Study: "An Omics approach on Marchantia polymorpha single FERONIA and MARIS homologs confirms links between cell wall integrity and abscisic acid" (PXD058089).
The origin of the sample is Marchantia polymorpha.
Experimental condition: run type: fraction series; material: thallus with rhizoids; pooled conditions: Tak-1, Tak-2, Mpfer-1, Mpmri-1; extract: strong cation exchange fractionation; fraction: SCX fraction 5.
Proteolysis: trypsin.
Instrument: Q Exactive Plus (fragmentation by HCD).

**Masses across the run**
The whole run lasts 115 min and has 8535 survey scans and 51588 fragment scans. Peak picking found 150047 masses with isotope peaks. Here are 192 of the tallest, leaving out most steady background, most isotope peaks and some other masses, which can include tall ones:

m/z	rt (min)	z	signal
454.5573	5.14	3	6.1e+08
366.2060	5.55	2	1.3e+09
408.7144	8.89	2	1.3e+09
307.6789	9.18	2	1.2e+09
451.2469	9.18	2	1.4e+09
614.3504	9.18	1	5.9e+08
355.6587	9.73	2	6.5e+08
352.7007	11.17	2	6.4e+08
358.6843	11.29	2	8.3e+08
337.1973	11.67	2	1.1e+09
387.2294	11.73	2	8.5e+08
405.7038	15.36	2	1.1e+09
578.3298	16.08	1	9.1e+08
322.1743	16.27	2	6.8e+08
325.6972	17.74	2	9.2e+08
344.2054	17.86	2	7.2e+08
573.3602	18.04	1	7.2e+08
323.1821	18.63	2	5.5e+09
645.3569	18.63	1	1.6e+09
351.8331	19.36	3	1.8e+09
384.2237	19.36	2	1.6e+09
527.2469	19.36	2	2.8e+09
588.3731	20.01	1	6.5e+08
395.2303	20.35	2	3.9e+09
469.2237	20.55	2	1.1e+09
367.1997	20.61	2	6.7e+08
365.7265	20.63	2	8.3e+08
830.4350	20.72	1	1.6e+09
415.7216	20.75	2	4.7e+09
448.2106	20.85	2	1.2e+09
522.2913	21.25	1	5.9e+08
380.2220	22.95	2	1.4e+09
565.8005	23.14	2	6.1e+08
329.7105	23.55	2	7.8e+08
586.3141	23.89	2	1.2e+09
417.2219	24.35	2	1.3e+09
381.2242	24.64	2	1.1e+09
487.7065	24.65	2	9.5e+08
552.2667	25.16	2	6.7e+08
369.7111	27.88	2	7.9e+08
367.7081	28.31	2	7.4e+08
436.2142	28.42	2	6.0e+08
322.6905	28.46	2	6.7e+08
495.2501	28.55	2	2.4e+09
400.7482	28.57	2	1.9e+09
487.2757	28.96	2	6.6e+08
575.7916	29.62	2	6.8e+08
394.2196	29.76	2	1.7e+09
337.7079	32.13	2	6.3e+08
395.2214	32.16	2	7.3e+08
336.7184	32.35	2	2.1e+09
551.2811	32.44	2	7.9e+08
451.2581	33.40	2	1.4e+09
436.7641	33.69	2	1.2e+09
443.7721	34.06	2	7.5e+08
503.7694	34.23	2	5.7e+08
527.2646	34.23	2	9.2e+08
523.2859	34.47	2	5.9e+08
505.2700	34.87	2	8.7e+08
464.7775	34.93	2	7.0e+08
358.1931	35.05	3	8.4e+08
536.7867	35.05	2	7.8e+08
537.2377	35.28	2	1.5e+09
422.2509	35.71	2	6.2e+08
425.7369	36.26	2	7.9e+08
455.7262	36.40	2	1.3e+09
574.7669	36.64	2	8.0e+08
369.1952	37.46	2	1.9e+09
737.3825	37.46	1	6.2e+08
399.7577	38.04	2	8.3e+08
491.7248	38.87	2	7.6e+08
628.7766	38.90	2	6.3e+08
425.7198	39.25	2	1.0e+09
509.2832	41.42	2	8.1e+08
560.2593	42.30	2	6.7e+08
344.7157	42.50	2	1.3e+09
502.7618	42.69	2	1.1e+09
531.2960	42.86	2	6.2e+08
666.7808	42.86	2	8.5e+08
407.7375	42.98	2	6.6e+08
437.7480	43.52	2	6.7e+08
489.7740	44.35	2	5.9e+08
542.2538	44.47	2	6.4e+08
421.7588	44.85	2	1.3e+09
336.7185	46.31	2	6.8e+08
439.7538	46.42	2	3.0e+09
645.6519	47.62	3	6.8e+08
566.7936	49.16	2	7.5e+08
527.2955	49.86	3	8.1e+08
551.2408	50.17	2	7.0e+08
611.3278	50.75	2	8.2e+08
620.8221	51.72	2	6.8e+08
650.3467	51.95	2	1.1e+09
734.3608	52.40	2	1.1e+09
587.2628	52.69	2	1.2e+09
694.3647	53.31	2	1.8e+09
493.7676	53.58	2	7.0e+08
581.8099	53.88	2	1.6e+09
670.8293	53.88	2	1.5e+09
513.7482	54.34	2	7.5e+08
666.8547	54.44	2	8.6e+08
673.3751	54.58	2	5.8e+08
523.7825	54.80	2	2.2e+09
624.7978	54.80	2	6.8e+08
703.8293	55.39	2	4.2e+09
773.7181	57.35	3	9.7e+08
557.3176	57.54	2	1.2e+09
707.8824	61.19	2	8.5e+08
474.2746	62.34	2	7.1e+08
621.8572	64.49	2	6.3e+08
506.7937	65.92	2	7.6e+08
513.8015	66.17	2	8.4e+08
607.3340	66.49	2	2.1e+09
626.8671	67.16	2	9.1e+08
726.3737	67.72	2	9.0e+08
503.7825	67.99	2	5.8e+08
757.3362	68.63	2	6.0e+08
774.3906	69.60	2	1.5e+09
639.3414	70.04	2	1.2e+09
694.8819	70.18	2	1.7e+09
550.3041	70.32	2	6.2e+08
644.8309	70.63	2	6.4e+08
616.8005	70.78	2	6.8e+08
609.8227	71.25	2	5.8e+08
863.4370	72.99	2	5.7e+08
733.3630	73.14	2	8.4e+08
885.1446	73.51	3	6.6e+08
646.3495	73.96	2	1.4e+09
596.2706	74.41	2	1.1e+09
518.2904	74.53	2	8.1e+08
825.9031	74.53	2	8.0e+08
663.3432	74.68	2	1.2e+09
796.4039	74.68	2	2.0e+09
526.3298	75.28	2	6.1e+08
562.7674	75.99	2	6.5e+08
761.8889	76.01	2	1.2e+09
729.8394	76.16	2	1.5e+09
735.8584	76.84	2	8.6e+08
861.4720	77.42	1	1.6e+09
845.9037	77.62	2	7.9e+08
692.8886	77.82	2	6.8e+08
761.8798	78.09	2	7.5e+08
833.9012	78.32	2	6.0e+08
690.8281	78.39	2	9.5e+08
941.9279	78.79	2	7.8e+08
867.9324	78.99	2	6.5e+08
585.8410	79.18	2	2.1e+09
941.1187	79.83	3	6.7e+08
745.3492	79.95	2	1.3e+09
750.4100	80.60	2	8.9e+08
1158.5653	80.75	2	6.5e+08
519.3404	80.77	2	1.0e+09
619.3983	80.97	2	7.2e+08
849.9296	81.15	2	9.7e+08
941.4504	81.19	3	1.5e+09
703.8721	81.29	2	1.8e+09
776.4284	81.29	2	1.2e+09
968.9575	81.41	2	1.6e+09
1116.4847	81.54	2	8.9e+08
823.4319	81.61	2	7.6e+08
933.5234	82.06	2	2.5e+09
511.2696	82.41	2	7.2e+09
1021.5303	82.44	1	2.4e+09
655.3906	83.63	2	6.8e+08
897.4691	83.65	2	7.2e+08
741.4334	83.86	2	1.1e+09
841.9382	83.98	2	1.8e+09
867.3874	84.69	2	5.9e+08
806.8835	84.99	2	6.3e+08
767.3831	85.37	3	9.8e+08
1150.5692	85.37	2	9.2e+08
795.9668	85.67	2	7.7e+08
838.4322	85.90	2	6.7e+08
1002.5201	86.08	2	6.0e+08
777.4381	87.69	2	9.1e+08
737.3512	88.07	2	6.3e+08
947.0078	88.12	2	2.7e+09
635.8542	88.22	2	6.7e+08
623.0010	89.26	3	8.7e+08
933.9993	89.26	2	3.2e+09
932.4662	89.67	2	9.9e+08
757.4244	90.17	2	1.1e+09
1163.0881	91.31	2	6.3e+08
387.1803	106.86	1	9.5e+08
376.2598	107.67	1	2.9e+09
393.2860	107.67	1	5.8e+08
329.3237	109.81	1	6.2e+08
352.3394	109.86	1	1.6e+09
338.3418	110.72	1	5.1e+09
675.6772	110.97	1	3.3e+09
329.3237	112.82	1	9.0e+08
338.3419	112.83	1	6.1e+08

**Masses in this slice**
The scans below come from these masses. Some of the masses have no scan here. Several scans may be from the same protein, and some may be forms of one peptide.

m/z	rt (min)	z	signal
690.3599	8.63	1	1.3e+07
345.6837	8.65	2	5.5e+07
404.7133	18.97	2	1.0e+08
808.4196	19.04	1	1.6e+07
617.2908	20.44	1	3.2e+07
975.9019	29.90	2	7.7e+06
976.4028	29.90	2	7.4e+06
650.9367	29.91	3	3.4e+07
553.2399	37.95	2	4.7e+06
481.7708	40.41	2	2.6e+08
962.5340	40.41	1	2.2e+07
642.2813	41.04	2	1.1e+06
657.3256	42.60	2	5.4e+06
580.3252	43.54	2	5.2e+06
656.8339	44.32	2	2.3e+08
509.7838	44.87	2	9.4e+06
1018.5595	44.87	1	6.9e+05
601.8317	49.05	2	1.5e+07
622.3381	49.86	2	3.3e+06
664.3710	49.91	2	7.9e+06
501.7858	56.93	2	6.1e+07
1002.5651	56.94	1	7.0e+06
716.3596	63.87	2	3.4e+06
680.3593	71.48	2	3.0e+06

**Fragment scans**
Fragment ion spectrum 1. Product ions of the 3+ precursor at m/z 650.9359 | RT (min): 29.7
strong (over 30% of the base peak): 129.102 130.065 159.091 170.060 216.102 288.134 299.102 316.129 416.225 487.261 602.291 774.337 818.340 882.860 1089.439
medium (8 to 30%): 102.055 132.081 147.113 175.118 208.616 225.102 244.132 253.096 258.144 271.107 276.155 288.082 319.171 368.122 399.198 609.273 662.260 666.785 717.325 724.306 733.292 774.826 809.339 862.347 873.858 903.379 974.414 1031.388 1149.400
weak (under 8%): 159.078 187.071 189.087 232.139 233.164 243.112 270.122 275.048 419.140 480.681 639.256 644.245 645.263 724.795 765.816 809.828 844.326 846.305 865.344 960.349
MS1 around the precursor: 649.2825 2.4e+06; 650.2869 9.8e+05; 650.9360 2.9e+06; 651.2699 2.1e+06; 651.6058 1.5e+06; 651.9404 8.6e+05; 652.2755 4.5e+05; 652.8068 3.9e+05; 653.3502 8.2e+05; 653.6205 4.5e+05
Interpretation: WESTDDKDAEGDDAPSGR - very strong
Protein: Small ribosomal subunit protein uS5c (AXG93_4346s1010, A0A176WU79)
Peaks accounted for:
immonium E	102.055
DA-CO internal	159.078
immonium W	159.091
y1	175.118
DA internal	187.071
ST internal	189.087
y4^2	208.616
y2	232.139
y5^2	244.132
GDD internal	288.082
a2	288.134
b2	316.129
y3	319.171
y4-NH3	399.198
y4	416.225
STDD internal	419.140
b8-NH3^2	480.681
y5	487.261
y6	602.291
y12^2	609.273
p-NH3^3	645.263
y13^2	666.785
y14^2	724.306
y15-H2O^2	765.816
y8	774.337
y15^2	774.826
y16-H2O^2	809.339
y16-NH3^2	809.828
y16^2	818.340
b7	862.347
y17-H2O^2	873.858
y17^2	882.860
y9	903.379
b8-NH3	960.349
y10	974.414
b9-NH3	1031.388
y11	1089.439

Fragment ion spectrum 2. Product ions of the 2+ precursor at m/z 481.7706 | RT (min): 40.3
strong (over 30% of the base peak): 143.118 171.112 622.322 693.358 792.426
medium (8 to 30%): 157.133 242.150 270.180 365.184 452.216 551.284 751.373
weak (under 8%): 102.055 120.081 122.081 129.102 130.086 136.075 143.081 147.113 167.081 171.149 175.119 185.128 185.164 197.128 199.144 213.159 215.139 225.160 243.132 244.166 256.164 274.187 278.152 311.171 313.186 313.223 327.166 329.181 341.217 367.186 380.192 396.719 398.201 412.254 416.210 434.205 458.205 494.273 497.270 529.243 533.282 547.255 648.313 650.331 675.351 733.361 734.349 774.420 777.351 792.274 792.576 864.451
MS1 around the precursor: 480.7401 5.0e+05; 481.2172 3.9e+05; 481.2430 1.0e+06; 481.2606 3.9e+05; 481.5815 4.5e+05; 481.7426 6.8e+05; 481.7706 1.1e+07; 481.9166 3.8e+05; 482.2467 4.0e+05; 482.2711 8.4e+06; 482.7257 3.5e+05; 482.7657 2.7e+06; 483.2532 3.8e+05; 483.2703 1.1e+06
Interpretation: AVVAAVSSMK - very strong
Protein: Small ribosomal subunit protein uS5c (AXG93_4346s1010, A0A176WU79)
Peaks accounted for:
y1-H2O	129.102
y1-NH3	130.086
AA internal	143.081
a2	143.118
y1	147.113
b2	171.112
VV-CO internal	171.149
VV internal	199.144
VAA internal	242.150
b3	270.180
y2	278.152
a4	313.223
AAVS internal	329.181
b4	341.217
y3	365.184
y8^2	396.719
b5	412.254
y4-H2O	434.205
y4	452.216
y5	551.284
y6	622.322
y7-H2O	675.351
y7	693.358
y8-H2O	774.420
y8	792.426

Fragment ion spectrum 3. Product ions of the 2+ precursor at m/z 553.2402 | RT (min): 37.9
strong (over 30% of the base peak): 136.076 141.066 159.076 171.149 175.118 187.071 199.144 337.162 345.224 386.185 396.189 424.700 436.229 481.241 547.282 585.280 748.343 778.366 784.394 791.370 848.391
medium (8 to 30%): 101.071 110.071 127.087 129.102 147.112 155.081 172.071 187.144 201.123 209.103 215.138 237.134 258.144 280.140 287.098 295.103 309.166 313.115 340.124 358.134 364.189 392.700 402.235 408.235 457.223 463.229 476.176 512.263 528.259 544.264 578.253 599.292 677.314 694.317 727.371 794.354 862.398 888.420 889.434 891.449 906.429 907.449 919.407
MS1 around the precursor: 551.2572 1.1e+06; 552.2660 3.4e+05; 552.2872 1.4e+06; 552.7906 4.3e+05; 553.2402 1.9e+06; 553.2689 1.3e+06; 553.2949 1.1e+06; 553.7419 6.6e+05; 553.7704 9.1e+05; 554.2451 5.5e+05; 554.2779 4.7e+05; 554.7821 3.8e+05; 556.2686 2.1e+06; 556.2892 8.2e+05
Interpretation: ADGNYGAAHVM - very strong
Protein: Small ribosomal subunit protein uS5c (AXG93_4346s1010, A0A176WU79)
Peaks accounted for:
immonium H	110.071
immonium Y	136.076
a2	159.076
b2	187.071
AAH internal	280.140
DGN internal	287.098
GAAH internal	337.162
b4-H2O	340.124
b4	358.134
y3	386.185
y4	457.223
y5	528.259
y6	585.280
y7	748.343
y9	919.407

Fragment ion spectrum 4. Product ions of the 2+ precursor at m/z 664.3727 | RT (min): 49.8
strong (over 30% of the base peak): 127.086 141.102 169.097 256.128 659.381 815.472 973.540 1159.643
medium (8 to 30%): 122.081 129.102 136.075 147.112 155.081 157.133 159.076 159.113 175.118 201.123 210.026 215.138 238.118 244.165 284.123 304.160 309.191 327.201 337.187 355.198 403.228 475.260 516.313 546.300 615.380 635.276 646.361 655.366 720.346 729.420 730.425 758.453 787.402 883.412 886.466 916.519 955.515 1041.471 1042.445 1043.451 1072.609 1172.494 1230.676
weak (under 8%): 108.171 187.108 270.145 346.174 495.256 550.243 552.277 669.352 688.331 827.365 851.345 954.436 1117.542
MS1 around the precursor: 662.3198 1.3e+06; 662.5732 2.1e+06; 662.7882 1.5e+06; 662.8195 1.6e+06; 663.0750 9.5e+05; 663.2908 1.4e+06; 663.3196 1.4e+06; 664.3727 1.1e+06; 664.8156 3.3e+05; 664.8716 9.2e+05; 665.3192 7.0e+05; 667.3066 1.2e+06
Interpretation: PASVGTGVIAGGSVR - very strong
Protein: Small ribosomal subunit protein uS5c (AXG93_4346s1010, A0A176WU79)
Peaks accounted for:
a2	141.102
AS internal	159.076
SV-CO internal	159.113
b2	169.097
y1	175.118
SV internal	187.108
b3-H2O	238.118
b3	256.128
a4	327.201
b4-H2O	337.187
b4	355.198
y5	475.260
b6-H2O	495.256
y6	546.300
b7-H2O	552.277
p-H2O^2	655.366
y7	659.381
b8	669.352
y8	758.453
y9	815.472
y10	916.519
y11	973.540
y12	1072.609
y13	1159.643
y14	1230.676

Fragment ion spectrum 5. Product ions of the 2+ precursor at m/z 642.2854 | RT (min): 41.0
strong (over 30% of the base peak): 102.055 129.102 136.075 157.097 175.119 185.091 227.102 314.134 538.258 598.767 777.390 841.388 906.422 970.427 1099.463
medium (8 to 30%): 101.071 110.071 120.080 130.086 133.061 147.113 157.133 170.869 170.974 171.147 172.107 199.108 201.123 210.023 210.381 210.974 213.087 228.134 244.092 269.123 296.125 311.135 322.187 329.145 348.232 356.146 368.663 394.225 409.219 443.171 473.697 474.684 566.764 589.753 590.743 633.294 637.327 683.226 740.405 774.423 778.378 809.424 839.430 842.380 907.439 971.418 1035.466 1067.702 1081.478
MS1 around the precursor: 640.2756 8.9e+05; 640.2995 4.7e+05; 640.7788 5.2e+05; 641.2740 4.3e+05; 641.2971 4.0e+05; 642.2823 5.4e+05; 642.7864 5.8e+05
Interpretation: SPEEGM[Oxidation]VESFR - very strong
Protein: Ataxin-10 domain-containing protein (AXG93_1231s1070, A0A176VQ27)
Peaks accounted for:
immonium E	102.055
immonium F	120.080
a2	157.097
y1	175.119
b2	185.091
PE-CO internal	199.108
PE internal	227.102
b3-H2O	296.125
b3	314.134
y2	322.187
PEE internal	356.146
y3	409.219
b4	443.171
y4	538.258
y10-CH4SO^2	566.764
y10-H2O^2	589.753
y10^2	598.767
y5	637.327
y7-CH4SO	777.390
y7	841.388
y8	970.427
y9-CH4SO	1035.466
y9	1099.463

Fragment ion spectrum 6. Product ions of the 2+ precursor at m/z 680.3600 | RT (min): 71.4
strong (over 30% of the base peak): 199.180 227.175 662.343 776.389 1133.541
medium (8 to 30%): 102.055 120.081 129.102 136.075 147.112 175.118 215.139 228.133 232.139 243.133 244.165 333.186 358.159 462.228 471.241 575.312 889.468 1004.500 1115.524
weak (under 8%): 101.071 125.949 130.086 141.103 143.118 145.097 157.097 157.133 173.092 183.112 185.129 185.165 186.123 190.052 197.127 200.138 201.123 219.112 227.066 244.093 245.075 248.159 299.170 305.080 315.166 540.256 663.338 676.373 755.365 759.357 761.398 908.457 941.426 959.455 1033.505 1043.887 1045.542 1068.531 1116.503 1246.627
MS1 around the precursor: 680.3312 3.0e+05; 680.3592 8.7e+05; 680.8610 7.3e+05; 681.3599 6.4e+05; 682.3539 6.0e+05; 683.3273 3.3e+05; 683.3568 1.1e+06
Interpretation: LIEDLNSIETGR - very strong
Protein: Uncharacterized protein (AXG93_163s1110, A0A176VCA5)
Peaks accounted for:
immonium E	102.055
y1	175.118
SI-H2O internal	183.112
a2	199.180
LN-CO internal	200.138
SI internal	201.123
IE-CO internal	215.139
ED-H2O internal	227.066
b2	227.175
LN internal	228.133
y2	232.139
IE internal	243.133
ED internal	245.075
LNS internal	315.166
y3	333.186
IED internal	358.159
y4	462.228
b4	471.241
y5	575.312
y6	662.343
y7-NH3	759.357
y7	776.389
y8	889.468
y9	1004.500
y10-H2O	1115.524
y10-NH3	1116.503
y10	1133.541
y11	1246.627

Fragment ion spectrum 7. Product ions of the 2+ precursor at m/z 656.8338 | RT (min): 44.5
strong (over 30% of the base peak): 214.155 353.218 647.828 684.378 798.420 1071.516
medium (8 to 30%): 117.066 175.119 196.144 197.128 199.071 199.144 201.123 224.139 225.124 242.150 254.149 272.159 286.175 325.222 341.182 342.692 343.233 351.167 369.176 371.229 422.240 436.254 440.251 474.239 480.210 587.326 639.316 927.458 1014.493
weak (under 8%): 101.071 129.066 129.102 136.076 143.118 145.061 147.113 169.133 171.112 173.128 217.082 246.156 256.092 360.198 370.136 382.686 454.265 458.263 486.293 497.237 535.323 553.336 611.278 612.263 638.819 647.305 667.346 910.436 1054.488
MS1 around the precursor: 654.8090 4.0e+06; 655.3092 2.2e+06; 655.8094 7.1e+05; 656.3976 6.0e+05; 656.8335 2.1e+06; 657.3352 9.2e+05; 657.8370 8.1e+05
Interpretation: QIGSENPLNNAR - very strong
Protein: Small ribosomal subunit protein uS5c (AXG93_4346s1010, A0A176WU79)
Peaks accounted for:
a1	101.071
GS-CO internal	117.066
IG-CO internal	143.118
GS internal	145.061
IG internal	171.112
y1	175.119
SE-H2O internal	199.071
a2	214.155
SE internal	217.082
b2-H2O	224.139
b2-NH3	225.124
b2	242.150
y2	246.156
y6^2	342.692
y3	360.198
b4-NH3	369.176
y4	474.239
b5-H2O	497.237
y5	587.326
b6-H2O	611.278
b6-NH3	612.263
p-H2O^2	647.828
y6-NH3	667.346
y6	684.378
y7	798.420
y8-NH3	910.436
y8	927.458
y9	1014.493
y10-NH3	1054.488
y10	1071.516

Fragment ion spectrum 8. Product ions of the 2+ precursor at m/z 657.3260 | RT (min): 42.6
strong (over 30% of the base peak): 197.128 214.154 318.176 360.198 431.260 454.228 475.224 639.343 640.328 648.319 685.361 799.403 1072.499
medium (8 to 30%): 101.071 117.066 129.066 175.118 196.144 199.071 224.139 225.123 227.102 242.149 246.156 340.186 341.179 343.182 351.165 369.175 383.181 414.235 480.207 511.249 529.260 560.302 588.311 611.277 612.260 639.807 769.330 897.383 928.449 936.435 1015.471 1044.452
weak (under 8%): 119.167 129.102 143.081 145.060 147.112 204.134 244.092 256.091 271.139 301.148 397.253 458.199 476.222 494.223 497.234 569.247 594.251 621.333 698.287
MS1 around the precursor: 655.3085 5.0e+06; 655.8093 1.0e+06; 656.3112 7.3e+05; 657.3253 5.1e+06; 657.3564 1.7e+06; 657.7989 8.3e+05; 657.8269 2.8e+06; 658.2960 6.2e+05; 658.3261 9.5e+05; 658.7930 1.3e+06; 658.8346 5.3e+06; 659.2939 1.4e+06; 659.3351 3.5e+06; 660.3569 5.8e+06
Relative to scan 7, this peptide measures about 0.98 Da heavier. Recurring here: that scan's b2, y1, y2 and y3. Shifted by that mass, divided by the ion's charge: that scan's y4 to 475.224, y5 to 588.311, y6 to 685.361, y6^2 to 343.182, y7 to 799.403.
Interpretation: QIGSENPLN[Deamidated]NAR - very strong
Protein: Small ribosomal subunit protein uS5c (AXG93_4346s1010, A0A176WU79)
Peaks accounted for:
a1	101.071
GS-CO internal	117.066
GS internal	145.060
y1	175.118
a2	214.154
b2-H2O	224.139
b2-NH3	225.123
b2	242.149
EN internal	244.092
y2	246.156
y6^2	343.182
y3	360.198
b4-NH3	369.175
ENPL internal	454.228
y4-NH3	458.199
y4	475.224
b5-H2O	497.234
PLN[Deamidated]NA internal	511.249
y5	588.311
b6-H2O	611.277
b6-NH3	612.260
p-H2O^2	648.319
y6	685.361
y7	799.403
y8	928.449
b9-H2O	936.435
y9	1015.471
y10	1072.499

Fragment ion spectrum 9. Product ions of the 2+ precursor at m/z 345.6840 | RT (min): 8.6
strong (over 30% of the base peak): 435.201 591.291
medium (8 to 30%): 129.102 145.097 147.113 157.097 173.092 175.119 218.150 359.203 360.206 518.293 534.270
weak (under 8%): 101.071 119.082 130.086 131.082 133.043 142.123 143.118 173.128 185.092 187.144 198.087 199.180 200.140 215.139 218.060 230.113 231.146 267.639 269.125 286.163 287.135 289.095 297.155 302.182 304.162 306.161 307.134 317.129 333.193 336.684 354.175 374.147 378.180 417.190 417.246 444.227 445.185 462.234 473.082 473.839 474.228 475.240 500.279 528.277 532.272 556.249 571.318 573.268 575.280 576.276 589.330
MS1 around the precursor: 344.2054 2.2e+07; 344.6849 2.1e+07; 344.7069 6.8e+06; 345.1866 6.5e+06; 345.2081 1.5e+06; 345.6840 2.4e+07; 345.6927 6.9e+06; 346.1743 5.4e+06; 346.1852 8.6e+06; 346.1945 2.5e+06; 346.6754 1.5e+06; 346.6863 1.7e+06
Interpretation: VGVGC[Carbamidomethyl]AK - very strong
Protein: Small ribosomal subunit protein uS5c (AXG93_4346s1010, A0A176WU79)
Peaks accounted for:
a2	129.102
y1-NH3	130.086
immonium C(cam)	133.043
y1	147.113
b2	157.097
y2-H2O	200.140
GC[Carbamidomethyl] internal	218.060
y2	218.150
y5^2	267.639
GC[Carbamidomethyl]A internal	289.095
VGC[Carbamidomethyl] internal	317.129
GVGC[Carbamidomethyl] internal	374.147
y3	378.180
y4-H2O	417.190
y4	435.201
y5	534.270
y6	591.291

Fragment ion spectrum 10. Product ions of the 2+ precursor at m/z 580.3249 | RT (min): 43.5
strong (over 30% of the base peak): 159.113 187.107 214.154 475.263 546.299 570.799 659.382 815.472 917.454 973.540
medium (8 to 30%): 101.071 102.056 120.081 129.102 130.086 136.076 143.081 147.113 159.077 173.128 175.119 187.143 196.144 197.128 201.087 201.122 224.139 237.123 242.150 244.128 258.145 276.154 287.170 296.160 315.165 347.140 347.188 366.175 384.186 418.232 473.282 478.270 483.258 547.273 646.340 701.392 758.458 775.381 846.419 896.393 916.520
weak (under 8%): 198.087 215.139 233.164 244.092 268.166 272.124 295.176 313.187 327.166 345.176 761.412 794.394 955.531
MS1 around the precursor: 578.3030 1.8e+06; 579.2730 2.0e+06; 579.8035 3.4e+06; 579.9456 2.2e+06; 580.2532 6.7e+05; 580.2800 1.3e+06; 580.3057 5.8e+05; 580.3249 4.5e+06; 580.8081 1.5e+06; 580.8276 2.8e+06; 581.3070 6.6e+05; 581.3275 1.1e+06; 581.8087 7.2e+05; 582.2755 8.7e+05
Compared with scan 4, this peptide measures about 168.10 Da lighter. Shared peaks include that scan's y1, y5, y6, y7, y8, y9, y10 and y11. Moved by the same mass: scan 4's b4 to 187.107 (b2 here).
Interpretation: SVGTGVIAGGSVR - very strong
Protein: Small ribosomal subunit protein uS5c (AXG93_4346s1010, A0A176WU79)
Peaks accounted for:
GT internal	159.077
a2	159.113
y1	175.119
b2	187.107
IAG internal	242.150
b3	244.128
VGT internal	258.145
VGTG internal	315.165
b4-H2O	327.166
b4	345.176
b5-H2O	384.186
y5	475.263
y11-H2O^2	478.270
b6-H2O	483.258
y6	546.299
y7	659.382
y8	758.458
y9	815.472
y10	916.520
y11-H2O	955.531
y11	973.540

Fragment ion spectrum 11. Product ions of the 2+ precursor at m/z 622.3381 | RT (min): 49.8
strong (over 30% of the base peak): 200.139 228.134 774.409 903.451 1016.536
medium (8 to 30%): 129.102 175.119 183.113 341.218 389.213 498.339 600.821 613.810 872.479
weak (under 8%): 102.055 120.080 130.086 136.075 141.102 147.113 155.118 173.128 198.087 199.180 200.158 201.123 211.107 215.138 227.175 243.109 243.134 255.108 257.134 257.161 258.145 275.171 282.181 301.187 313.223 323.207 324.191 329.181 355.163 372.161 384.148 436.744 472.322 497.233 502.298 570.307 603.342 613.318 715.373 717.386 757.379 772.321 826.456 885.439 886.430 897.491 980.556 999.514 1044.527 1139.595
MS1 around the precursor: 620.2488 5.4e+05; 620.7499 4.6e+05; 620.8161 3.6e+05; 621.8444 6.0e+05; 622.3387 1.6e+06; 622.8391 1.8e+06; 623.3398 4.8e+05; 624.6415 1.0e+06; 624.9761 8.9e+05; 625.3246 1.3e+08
Interpretation: NLLEGNTLNQK - very strong
Protein: Ataxin-10 domain-containing protein (AXG93_1231s1070, A0A176VQ27)
Peaks accounted for:
immonium E	102.055
y1-H2O	129.102
y1-NH3	130.086
y1	147.113
LL-CO internal	199.180
a2	200.139
b2-NH3	211.107
TL internal	215.138
LL internal	227.175
b2	228.134
NQ internal	243.109
LE internal	243.134
y2-H2O	257.161
y2-NH3	258.145
y2	275.171
a3	313.223
b3-H2O	323.207
b3-NH3	324.191
NTL internal	329.181
b3	341.218
y3	389.213
y4	502.298
y5	603.342
y6	717.386
y7-NH3	757.379
y7	774.409
y8-H2O	885.439
y8-NH3	886.430
y8	903.451
y9-NH3	999.514
y9	1016.536

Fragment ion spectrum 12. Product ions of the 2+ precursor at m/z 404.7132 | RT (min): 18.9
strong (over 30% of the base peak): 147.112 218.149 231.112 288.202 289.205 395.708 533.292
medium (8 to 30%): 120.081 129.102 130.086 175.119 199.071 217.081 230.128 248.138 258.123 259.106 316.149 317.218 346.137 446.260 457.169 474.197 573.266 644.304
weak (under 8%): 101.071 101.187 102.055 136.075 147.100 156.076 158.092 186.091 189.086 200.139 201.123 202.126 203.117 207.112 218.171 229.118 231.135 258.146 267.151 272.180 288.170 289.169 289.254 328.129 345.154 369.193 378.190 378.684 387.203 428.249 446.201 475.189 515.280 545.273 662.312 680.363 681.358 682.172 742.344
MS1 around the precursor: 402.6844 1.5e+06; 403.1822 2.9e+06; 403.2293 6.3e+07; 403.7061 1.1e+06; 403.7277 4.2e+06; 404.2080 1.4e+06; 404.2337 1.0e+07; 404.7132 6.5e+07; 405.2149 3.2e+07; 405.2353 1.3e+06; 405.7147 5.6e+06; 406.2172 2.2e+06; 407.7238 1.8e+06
Interpretation: QFSEVAK - very strong
Protein: Small ribosomal subunit protein uS5c (AXG93_4346s1010, A0A176WU79)
Peaks accounted for:
a1	101.071
immonium E	102.055
immonium F	120.081
y1-H2O	129.102
y1-NH3	130.086
y1	147.112
SE-CO internal	189.086
SE-H2O internal	199.071
y2-H2O	200.139
y2-NH3	201.123
SE internal	217.081
y2	218.149
EV internal	229.118
a2	248.138
b2-H2O	258.123
y5-H2O^2	258.146
b2-NH3	259.106
y5^2	267.151
SEV internal	316.149
y3	317.218
b3-H2O	345.154
b3-NH3	346.137
p-H2O^2	395.708
y4-H2O	428.249
y4	446.260
b4-H2O	474.197
y5-H2O	515.280
y5	533.292
b5-H2O	573.266
b6-H2O	644.304
b6	662.312
y6	680.363

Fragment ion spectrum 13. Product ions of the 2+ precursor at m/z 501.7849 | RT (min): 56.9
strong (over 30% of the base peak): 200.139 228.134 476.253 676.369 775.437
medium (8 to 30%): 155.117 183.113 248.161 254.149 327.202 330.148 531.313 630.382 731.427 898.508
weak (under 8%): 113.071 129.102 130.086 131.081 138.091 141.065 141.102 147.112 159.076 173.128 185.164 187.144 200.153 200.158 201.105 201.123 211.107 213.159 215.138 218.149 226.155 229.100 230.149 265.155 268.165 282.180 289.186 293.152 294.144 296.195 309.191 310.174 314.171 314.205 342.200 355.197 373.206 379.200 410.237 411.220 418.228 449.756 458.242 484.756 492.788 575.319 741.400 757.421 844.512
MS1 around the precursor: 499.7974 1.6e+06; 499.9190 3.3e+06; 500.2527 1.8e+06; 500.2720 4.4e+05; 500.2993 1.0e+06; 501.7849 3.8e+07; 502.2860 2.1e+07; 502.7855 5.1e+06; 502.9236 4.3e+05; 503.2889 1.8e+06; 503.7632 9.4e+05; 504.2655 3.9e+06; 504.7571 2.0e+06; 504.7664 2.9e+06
Interpretation: NLVTVPMTK - very strong
Protein: Small ribosomal subunit protein uS5c (AXG93_4346s1010, A0A176WU79)
Peaks accounted for:
y1-H2O	129.102
y1-NH3	130.086
y1	147.112
VT-CO internal	173.128
VT-H2O internal	183.113
LV-CO internal	185.164
a2	200.139
PM-CO internal	201.105
VT internal	201.123
b2-NH3	211.107
LV internal	213.159
b2	228.134
PM internal	229.100
y2-H2O	230.149
y2	248.161
LVT-H2O internal	296.195
b3-H2O	309.191
b3-NH3	310.174
LVT internal	314.205
b3	327.202
PMT internal	330.148
y3	379.200
b4-H2O	410.237
b4-NH3	411.220
y4-H2O	458.242
y4	476.253
y5	575.319
y6	676.369
y7-H2O	757.421
y7	775.437
Likely interfering peptide: GTLTVLEAAK/2 at m/z 501.80, with b2 159.076, y2 218.149, y3 289.186, b4 373.206, y4 418.228, y5 531.313, y6 630.382, y7 731.427, y8 844.512

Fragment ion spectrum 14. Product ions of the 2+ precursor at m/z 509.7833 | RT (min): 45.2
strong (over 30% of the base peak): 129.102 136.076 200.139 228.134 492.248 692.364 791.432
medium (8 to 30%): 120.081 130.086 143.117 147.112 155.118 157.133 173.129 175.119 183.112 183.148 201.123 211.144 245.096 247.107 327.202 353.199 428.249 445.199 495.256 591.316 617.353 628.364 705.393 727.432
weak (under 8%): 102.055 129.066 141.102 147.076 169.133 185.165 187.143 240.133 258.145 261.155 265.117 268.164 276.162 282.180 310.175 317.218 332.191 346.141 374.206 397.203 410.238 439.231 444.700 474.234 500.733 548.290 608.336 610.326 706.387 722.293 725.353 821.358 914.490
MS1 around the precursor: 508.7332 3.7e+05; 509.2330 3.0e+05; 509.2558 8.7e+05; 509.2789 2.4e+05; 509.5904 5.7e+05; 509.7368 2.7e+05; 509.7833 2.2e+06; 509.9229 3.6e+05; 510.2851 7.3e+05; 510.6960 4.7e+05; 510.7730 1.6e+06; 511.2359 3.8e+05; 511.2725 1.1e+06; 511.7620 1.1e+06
Against scan 13, this peptide measures about 16.00 Da heavier. The peaks in common include scan 13's b2, b3 and y1. Moved by the same mass: that scan's y4 to 492.248, y5 to 591.316, y6 to 692.364, y7 to 791.432.
Interpretation: NLVTVPM[Oxidation]TK - very strong
Protein: Small ribosomal subunit protein uS5c (AXG93_4346s1010, A0A176WU79)
Peaks accounted for:
y1-H2O	129.102
y1-NH3	130.086
y1	147.112
VT-CO internal	173.129
VT-H2O internal	183.112
a2	200.139
VT internal	201.123
b2	228.134
PM[Oxidation] internal	245.096
b3-NH3	310.175
b3	327.202
PM[Oxidation]T internal	346.141
b4-H2O	410.238
b4	428.249
y4-H2O	474.234
y4	492.248
y5	591.316
y6-CH4SO	628.364
y6	692.364
y7-CH4SO	727.432
y7	791.432

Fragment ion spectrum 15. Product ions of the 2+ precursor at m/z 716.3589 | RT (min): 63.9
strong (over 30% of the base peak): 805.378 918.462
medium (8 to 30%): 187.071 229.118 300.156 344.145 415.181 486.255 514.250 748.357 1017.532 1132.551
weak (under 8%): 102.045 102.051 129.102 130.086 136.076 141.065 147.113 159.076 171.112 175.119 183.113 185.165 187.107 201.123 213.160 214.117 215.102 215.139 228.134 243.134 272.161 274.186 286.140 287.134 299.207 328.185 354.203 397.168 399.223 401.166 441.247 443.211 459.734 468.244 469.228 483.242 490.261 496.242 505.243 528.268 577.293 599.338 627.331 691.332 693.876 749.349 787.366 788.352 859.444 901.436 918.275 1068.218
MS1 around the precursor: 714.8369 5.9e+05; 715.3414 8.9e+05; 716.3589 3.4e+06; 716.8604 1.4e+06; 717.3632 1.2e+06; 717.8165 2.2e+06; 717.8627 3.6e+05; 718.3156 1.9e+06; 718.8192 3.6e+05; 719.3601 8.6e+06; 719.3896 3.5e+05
Interpretation: ADLDVLGGNSSEVR - very strong
Protein: Ataxin-10 domain-containing protein (AXG93_1231s1070, A0A176VQ27)
Peaks accounted for:
a2	159.076
LG internal	171.112
y1	175.119
VL-CO internal	185.165
b2	187.071
DV-CO internal	187.107
DL-CO internal	201.123
VL internal	213.160
DV internal	215.102
LGG internal	228.134
DL internal	229.118
a3	272.161
y2	274.186
b3	300.156
LDV internal	328.185
DLD internal	344.145
b4-H2O	397.168
b4	415.181
DLDV internal	443.211
y9^2	459.734
a5	486.255
y4	490.261
b5-H2O	496.242
b5	514.250
y5	577.293
a6	599.338
b6	627.331
y6	691.332
y7	748.357
y8-H2O	787.366
y8-NH3	788.352
y8	805.378
y9-NH3	901.436
y9	918.462
y10	1017.532
y11	1132.551

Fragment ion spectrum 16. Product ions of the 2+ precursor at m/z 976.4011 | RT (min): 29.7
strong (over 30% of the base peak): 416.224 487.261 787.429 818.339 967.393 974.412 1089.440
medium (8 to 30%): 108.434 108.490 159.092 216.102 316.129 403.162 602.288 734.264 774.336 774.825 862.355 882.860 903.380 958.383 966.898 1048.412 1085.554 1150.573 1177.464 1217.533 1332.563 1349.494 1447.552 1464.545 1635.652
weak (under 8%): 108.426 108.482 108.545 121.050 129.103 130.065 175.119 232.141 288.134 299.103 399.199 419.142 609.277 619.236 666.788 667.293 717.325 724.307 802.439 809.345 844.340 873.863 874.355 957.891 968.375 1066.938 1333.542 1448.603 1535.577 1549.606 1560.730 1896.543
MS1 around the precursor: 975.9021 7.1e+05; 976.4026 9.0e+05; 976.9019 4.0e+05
Interpretation: WESTDDKDAEGDDAPSGR at M+1 - very strong
Protein: Small ribosomal subunit protein uS5c (AXG93_4346s1010, A0A176WU79)
Peaks accounted for:
immonium W	159.092
y1	175.119
y2	232.141
a2	288.134
b2	316.129
y4-NH3	399.199
b3	403.162
y4	416.224
STDD internal	419.142
y5	487.261
y6	602.288
y12^2	609.277
b5	619.236
y13^2	666.788
y13^2+i	667.293
y7	717.325
y14^2	724.307
b6	734.264
y8	774.336
y15^2	774.825
y16-H2O^2	809.345
y16^2	818.339
b7-H2O	844.340
b7	862.355
y17-H2O^2	873.863
y17-NH3^2	874.355
y17^2	882.860
y9	903.380
p-H2O^2	966.898
p-NH3^2	967.393
y10	974.412
b9	1048.412
y11	1089.440
b10	1177.464
y12	1217.533
y13	1332.563
b13	1464.545
b14	1535.577
y16	1635.652

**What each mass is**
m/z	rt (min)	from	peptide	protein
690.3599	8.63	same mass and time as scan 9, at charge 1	VGVGC[Carbamidomethyl]AK	Small ribosomal subunit protein uS5c (A0A176WU79)
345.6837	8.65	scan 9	VGVGC[Carbamidomethyl]AK	Small ribosomal subunit protein uS5c (A0A176WU79)
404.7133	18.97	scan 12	QFSEVAK	Small ribosomal subunit protein uS5c (A0A176WU79)
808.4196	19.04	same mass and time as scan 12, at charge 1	QFSEVAK	Small ribosomal subunit protein uS5c (A0A176WU79)
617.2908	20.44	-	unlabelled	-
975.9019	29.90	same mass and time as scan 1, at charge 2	WESTDDKDAEGDDAPSGR	Small ribosomal subunit protein uS5c (A0A176WU79)
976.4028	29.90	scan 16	WESTDDKDAEGDDAPSGR at M+1	Small ribosomal subunit protein uS5c (A0A176WU79)
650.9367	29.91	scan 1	WESTDDKDAEGDDAPSGR	Small ribosomal subunit protein uS5c (A0A176WU79)
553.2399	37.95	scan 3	ADGNYGAAHVM	Small ribosomal subunit protein uS5c (A0A176WU79)
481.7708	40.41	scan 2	AVVAAVSSMK	Small ribosomal subunit protein uS5c (A0A176WU79)
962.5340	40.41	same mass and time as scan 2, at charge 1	AVVAAVSSMK	Small ribosomal subunit protein uS5c (A0A176WU79)
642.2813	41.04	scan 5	SPEEGM[Oxidation]VESFR	Ataxin-10 domain-containing protein (A0A176VQ27)
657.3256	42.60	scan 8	QIGSENPLN[Deamidated]NAR	Small ribosomal subunit protein uS5c (A0A176WU79)
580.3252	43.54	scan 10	SVGTGVIAGGSVR	Small ribosomal subunit protein uS5c (A0A176WU79)
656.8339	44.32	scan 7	QIGSENPLNNAR	Small ribosomal subunit protein uS5c (A0A176WU79)
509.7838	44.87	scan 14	NLVTVPM[Oxidation]TK	Small ribosomal subunit protein uS5c (A0A176WU79)
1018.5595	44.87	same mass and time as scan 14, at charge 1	NLVTVPM[Oxidation]TK	Small ribosomal subunit protein uS5c (A0A176WU79)
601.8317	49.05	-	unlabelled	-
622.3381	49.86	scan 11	NLLEGNTLNQK	Ataxin-10 domain-containing protein (A0A176VQ27)
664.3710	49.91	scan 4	PASVGTGVIAGGSVR	Small ribosomal subunit protein uS5c (A0A176WU79)
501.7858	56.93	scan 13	NLVTVPMTK	Small ribosomal subunit protein uS5c (A0A176WU79)
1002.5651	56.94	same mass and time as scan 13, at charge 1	NLVTVPMTK	Small ribosomal subunit protein uS5c (A0A176WU79)
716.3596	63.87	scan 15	ADLDVLGGNSSEVR	Ataxin-10 domain-containing protein (A0A176VQ27)
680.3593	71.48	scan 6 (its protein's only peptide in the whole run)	LIEDLNSIETGR	Uncharacterized protein (A0A176VCA5) (rests on one peptide)

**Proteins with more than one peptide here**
- Scans 1, 2, 3, 4, 7, 8, 9, 10, 12, 13, 14 and 16: 9 peptides of Small ribosomal subunit protein uS5c (AXG93_4346s1010, A0A176WU79). These scans cover residues 111-128, 190-196, 214-222, 230-240, 243-257 and 272-300 of its 311 residues.
- Scans 5, 11 and 15: 3 peptides of Ataxin-10 domain-containing protein (AXG93_1231s1070, A0A176VQ27). These scans cover residues 8-18, 179-192 and 580-590 of its 630 residues.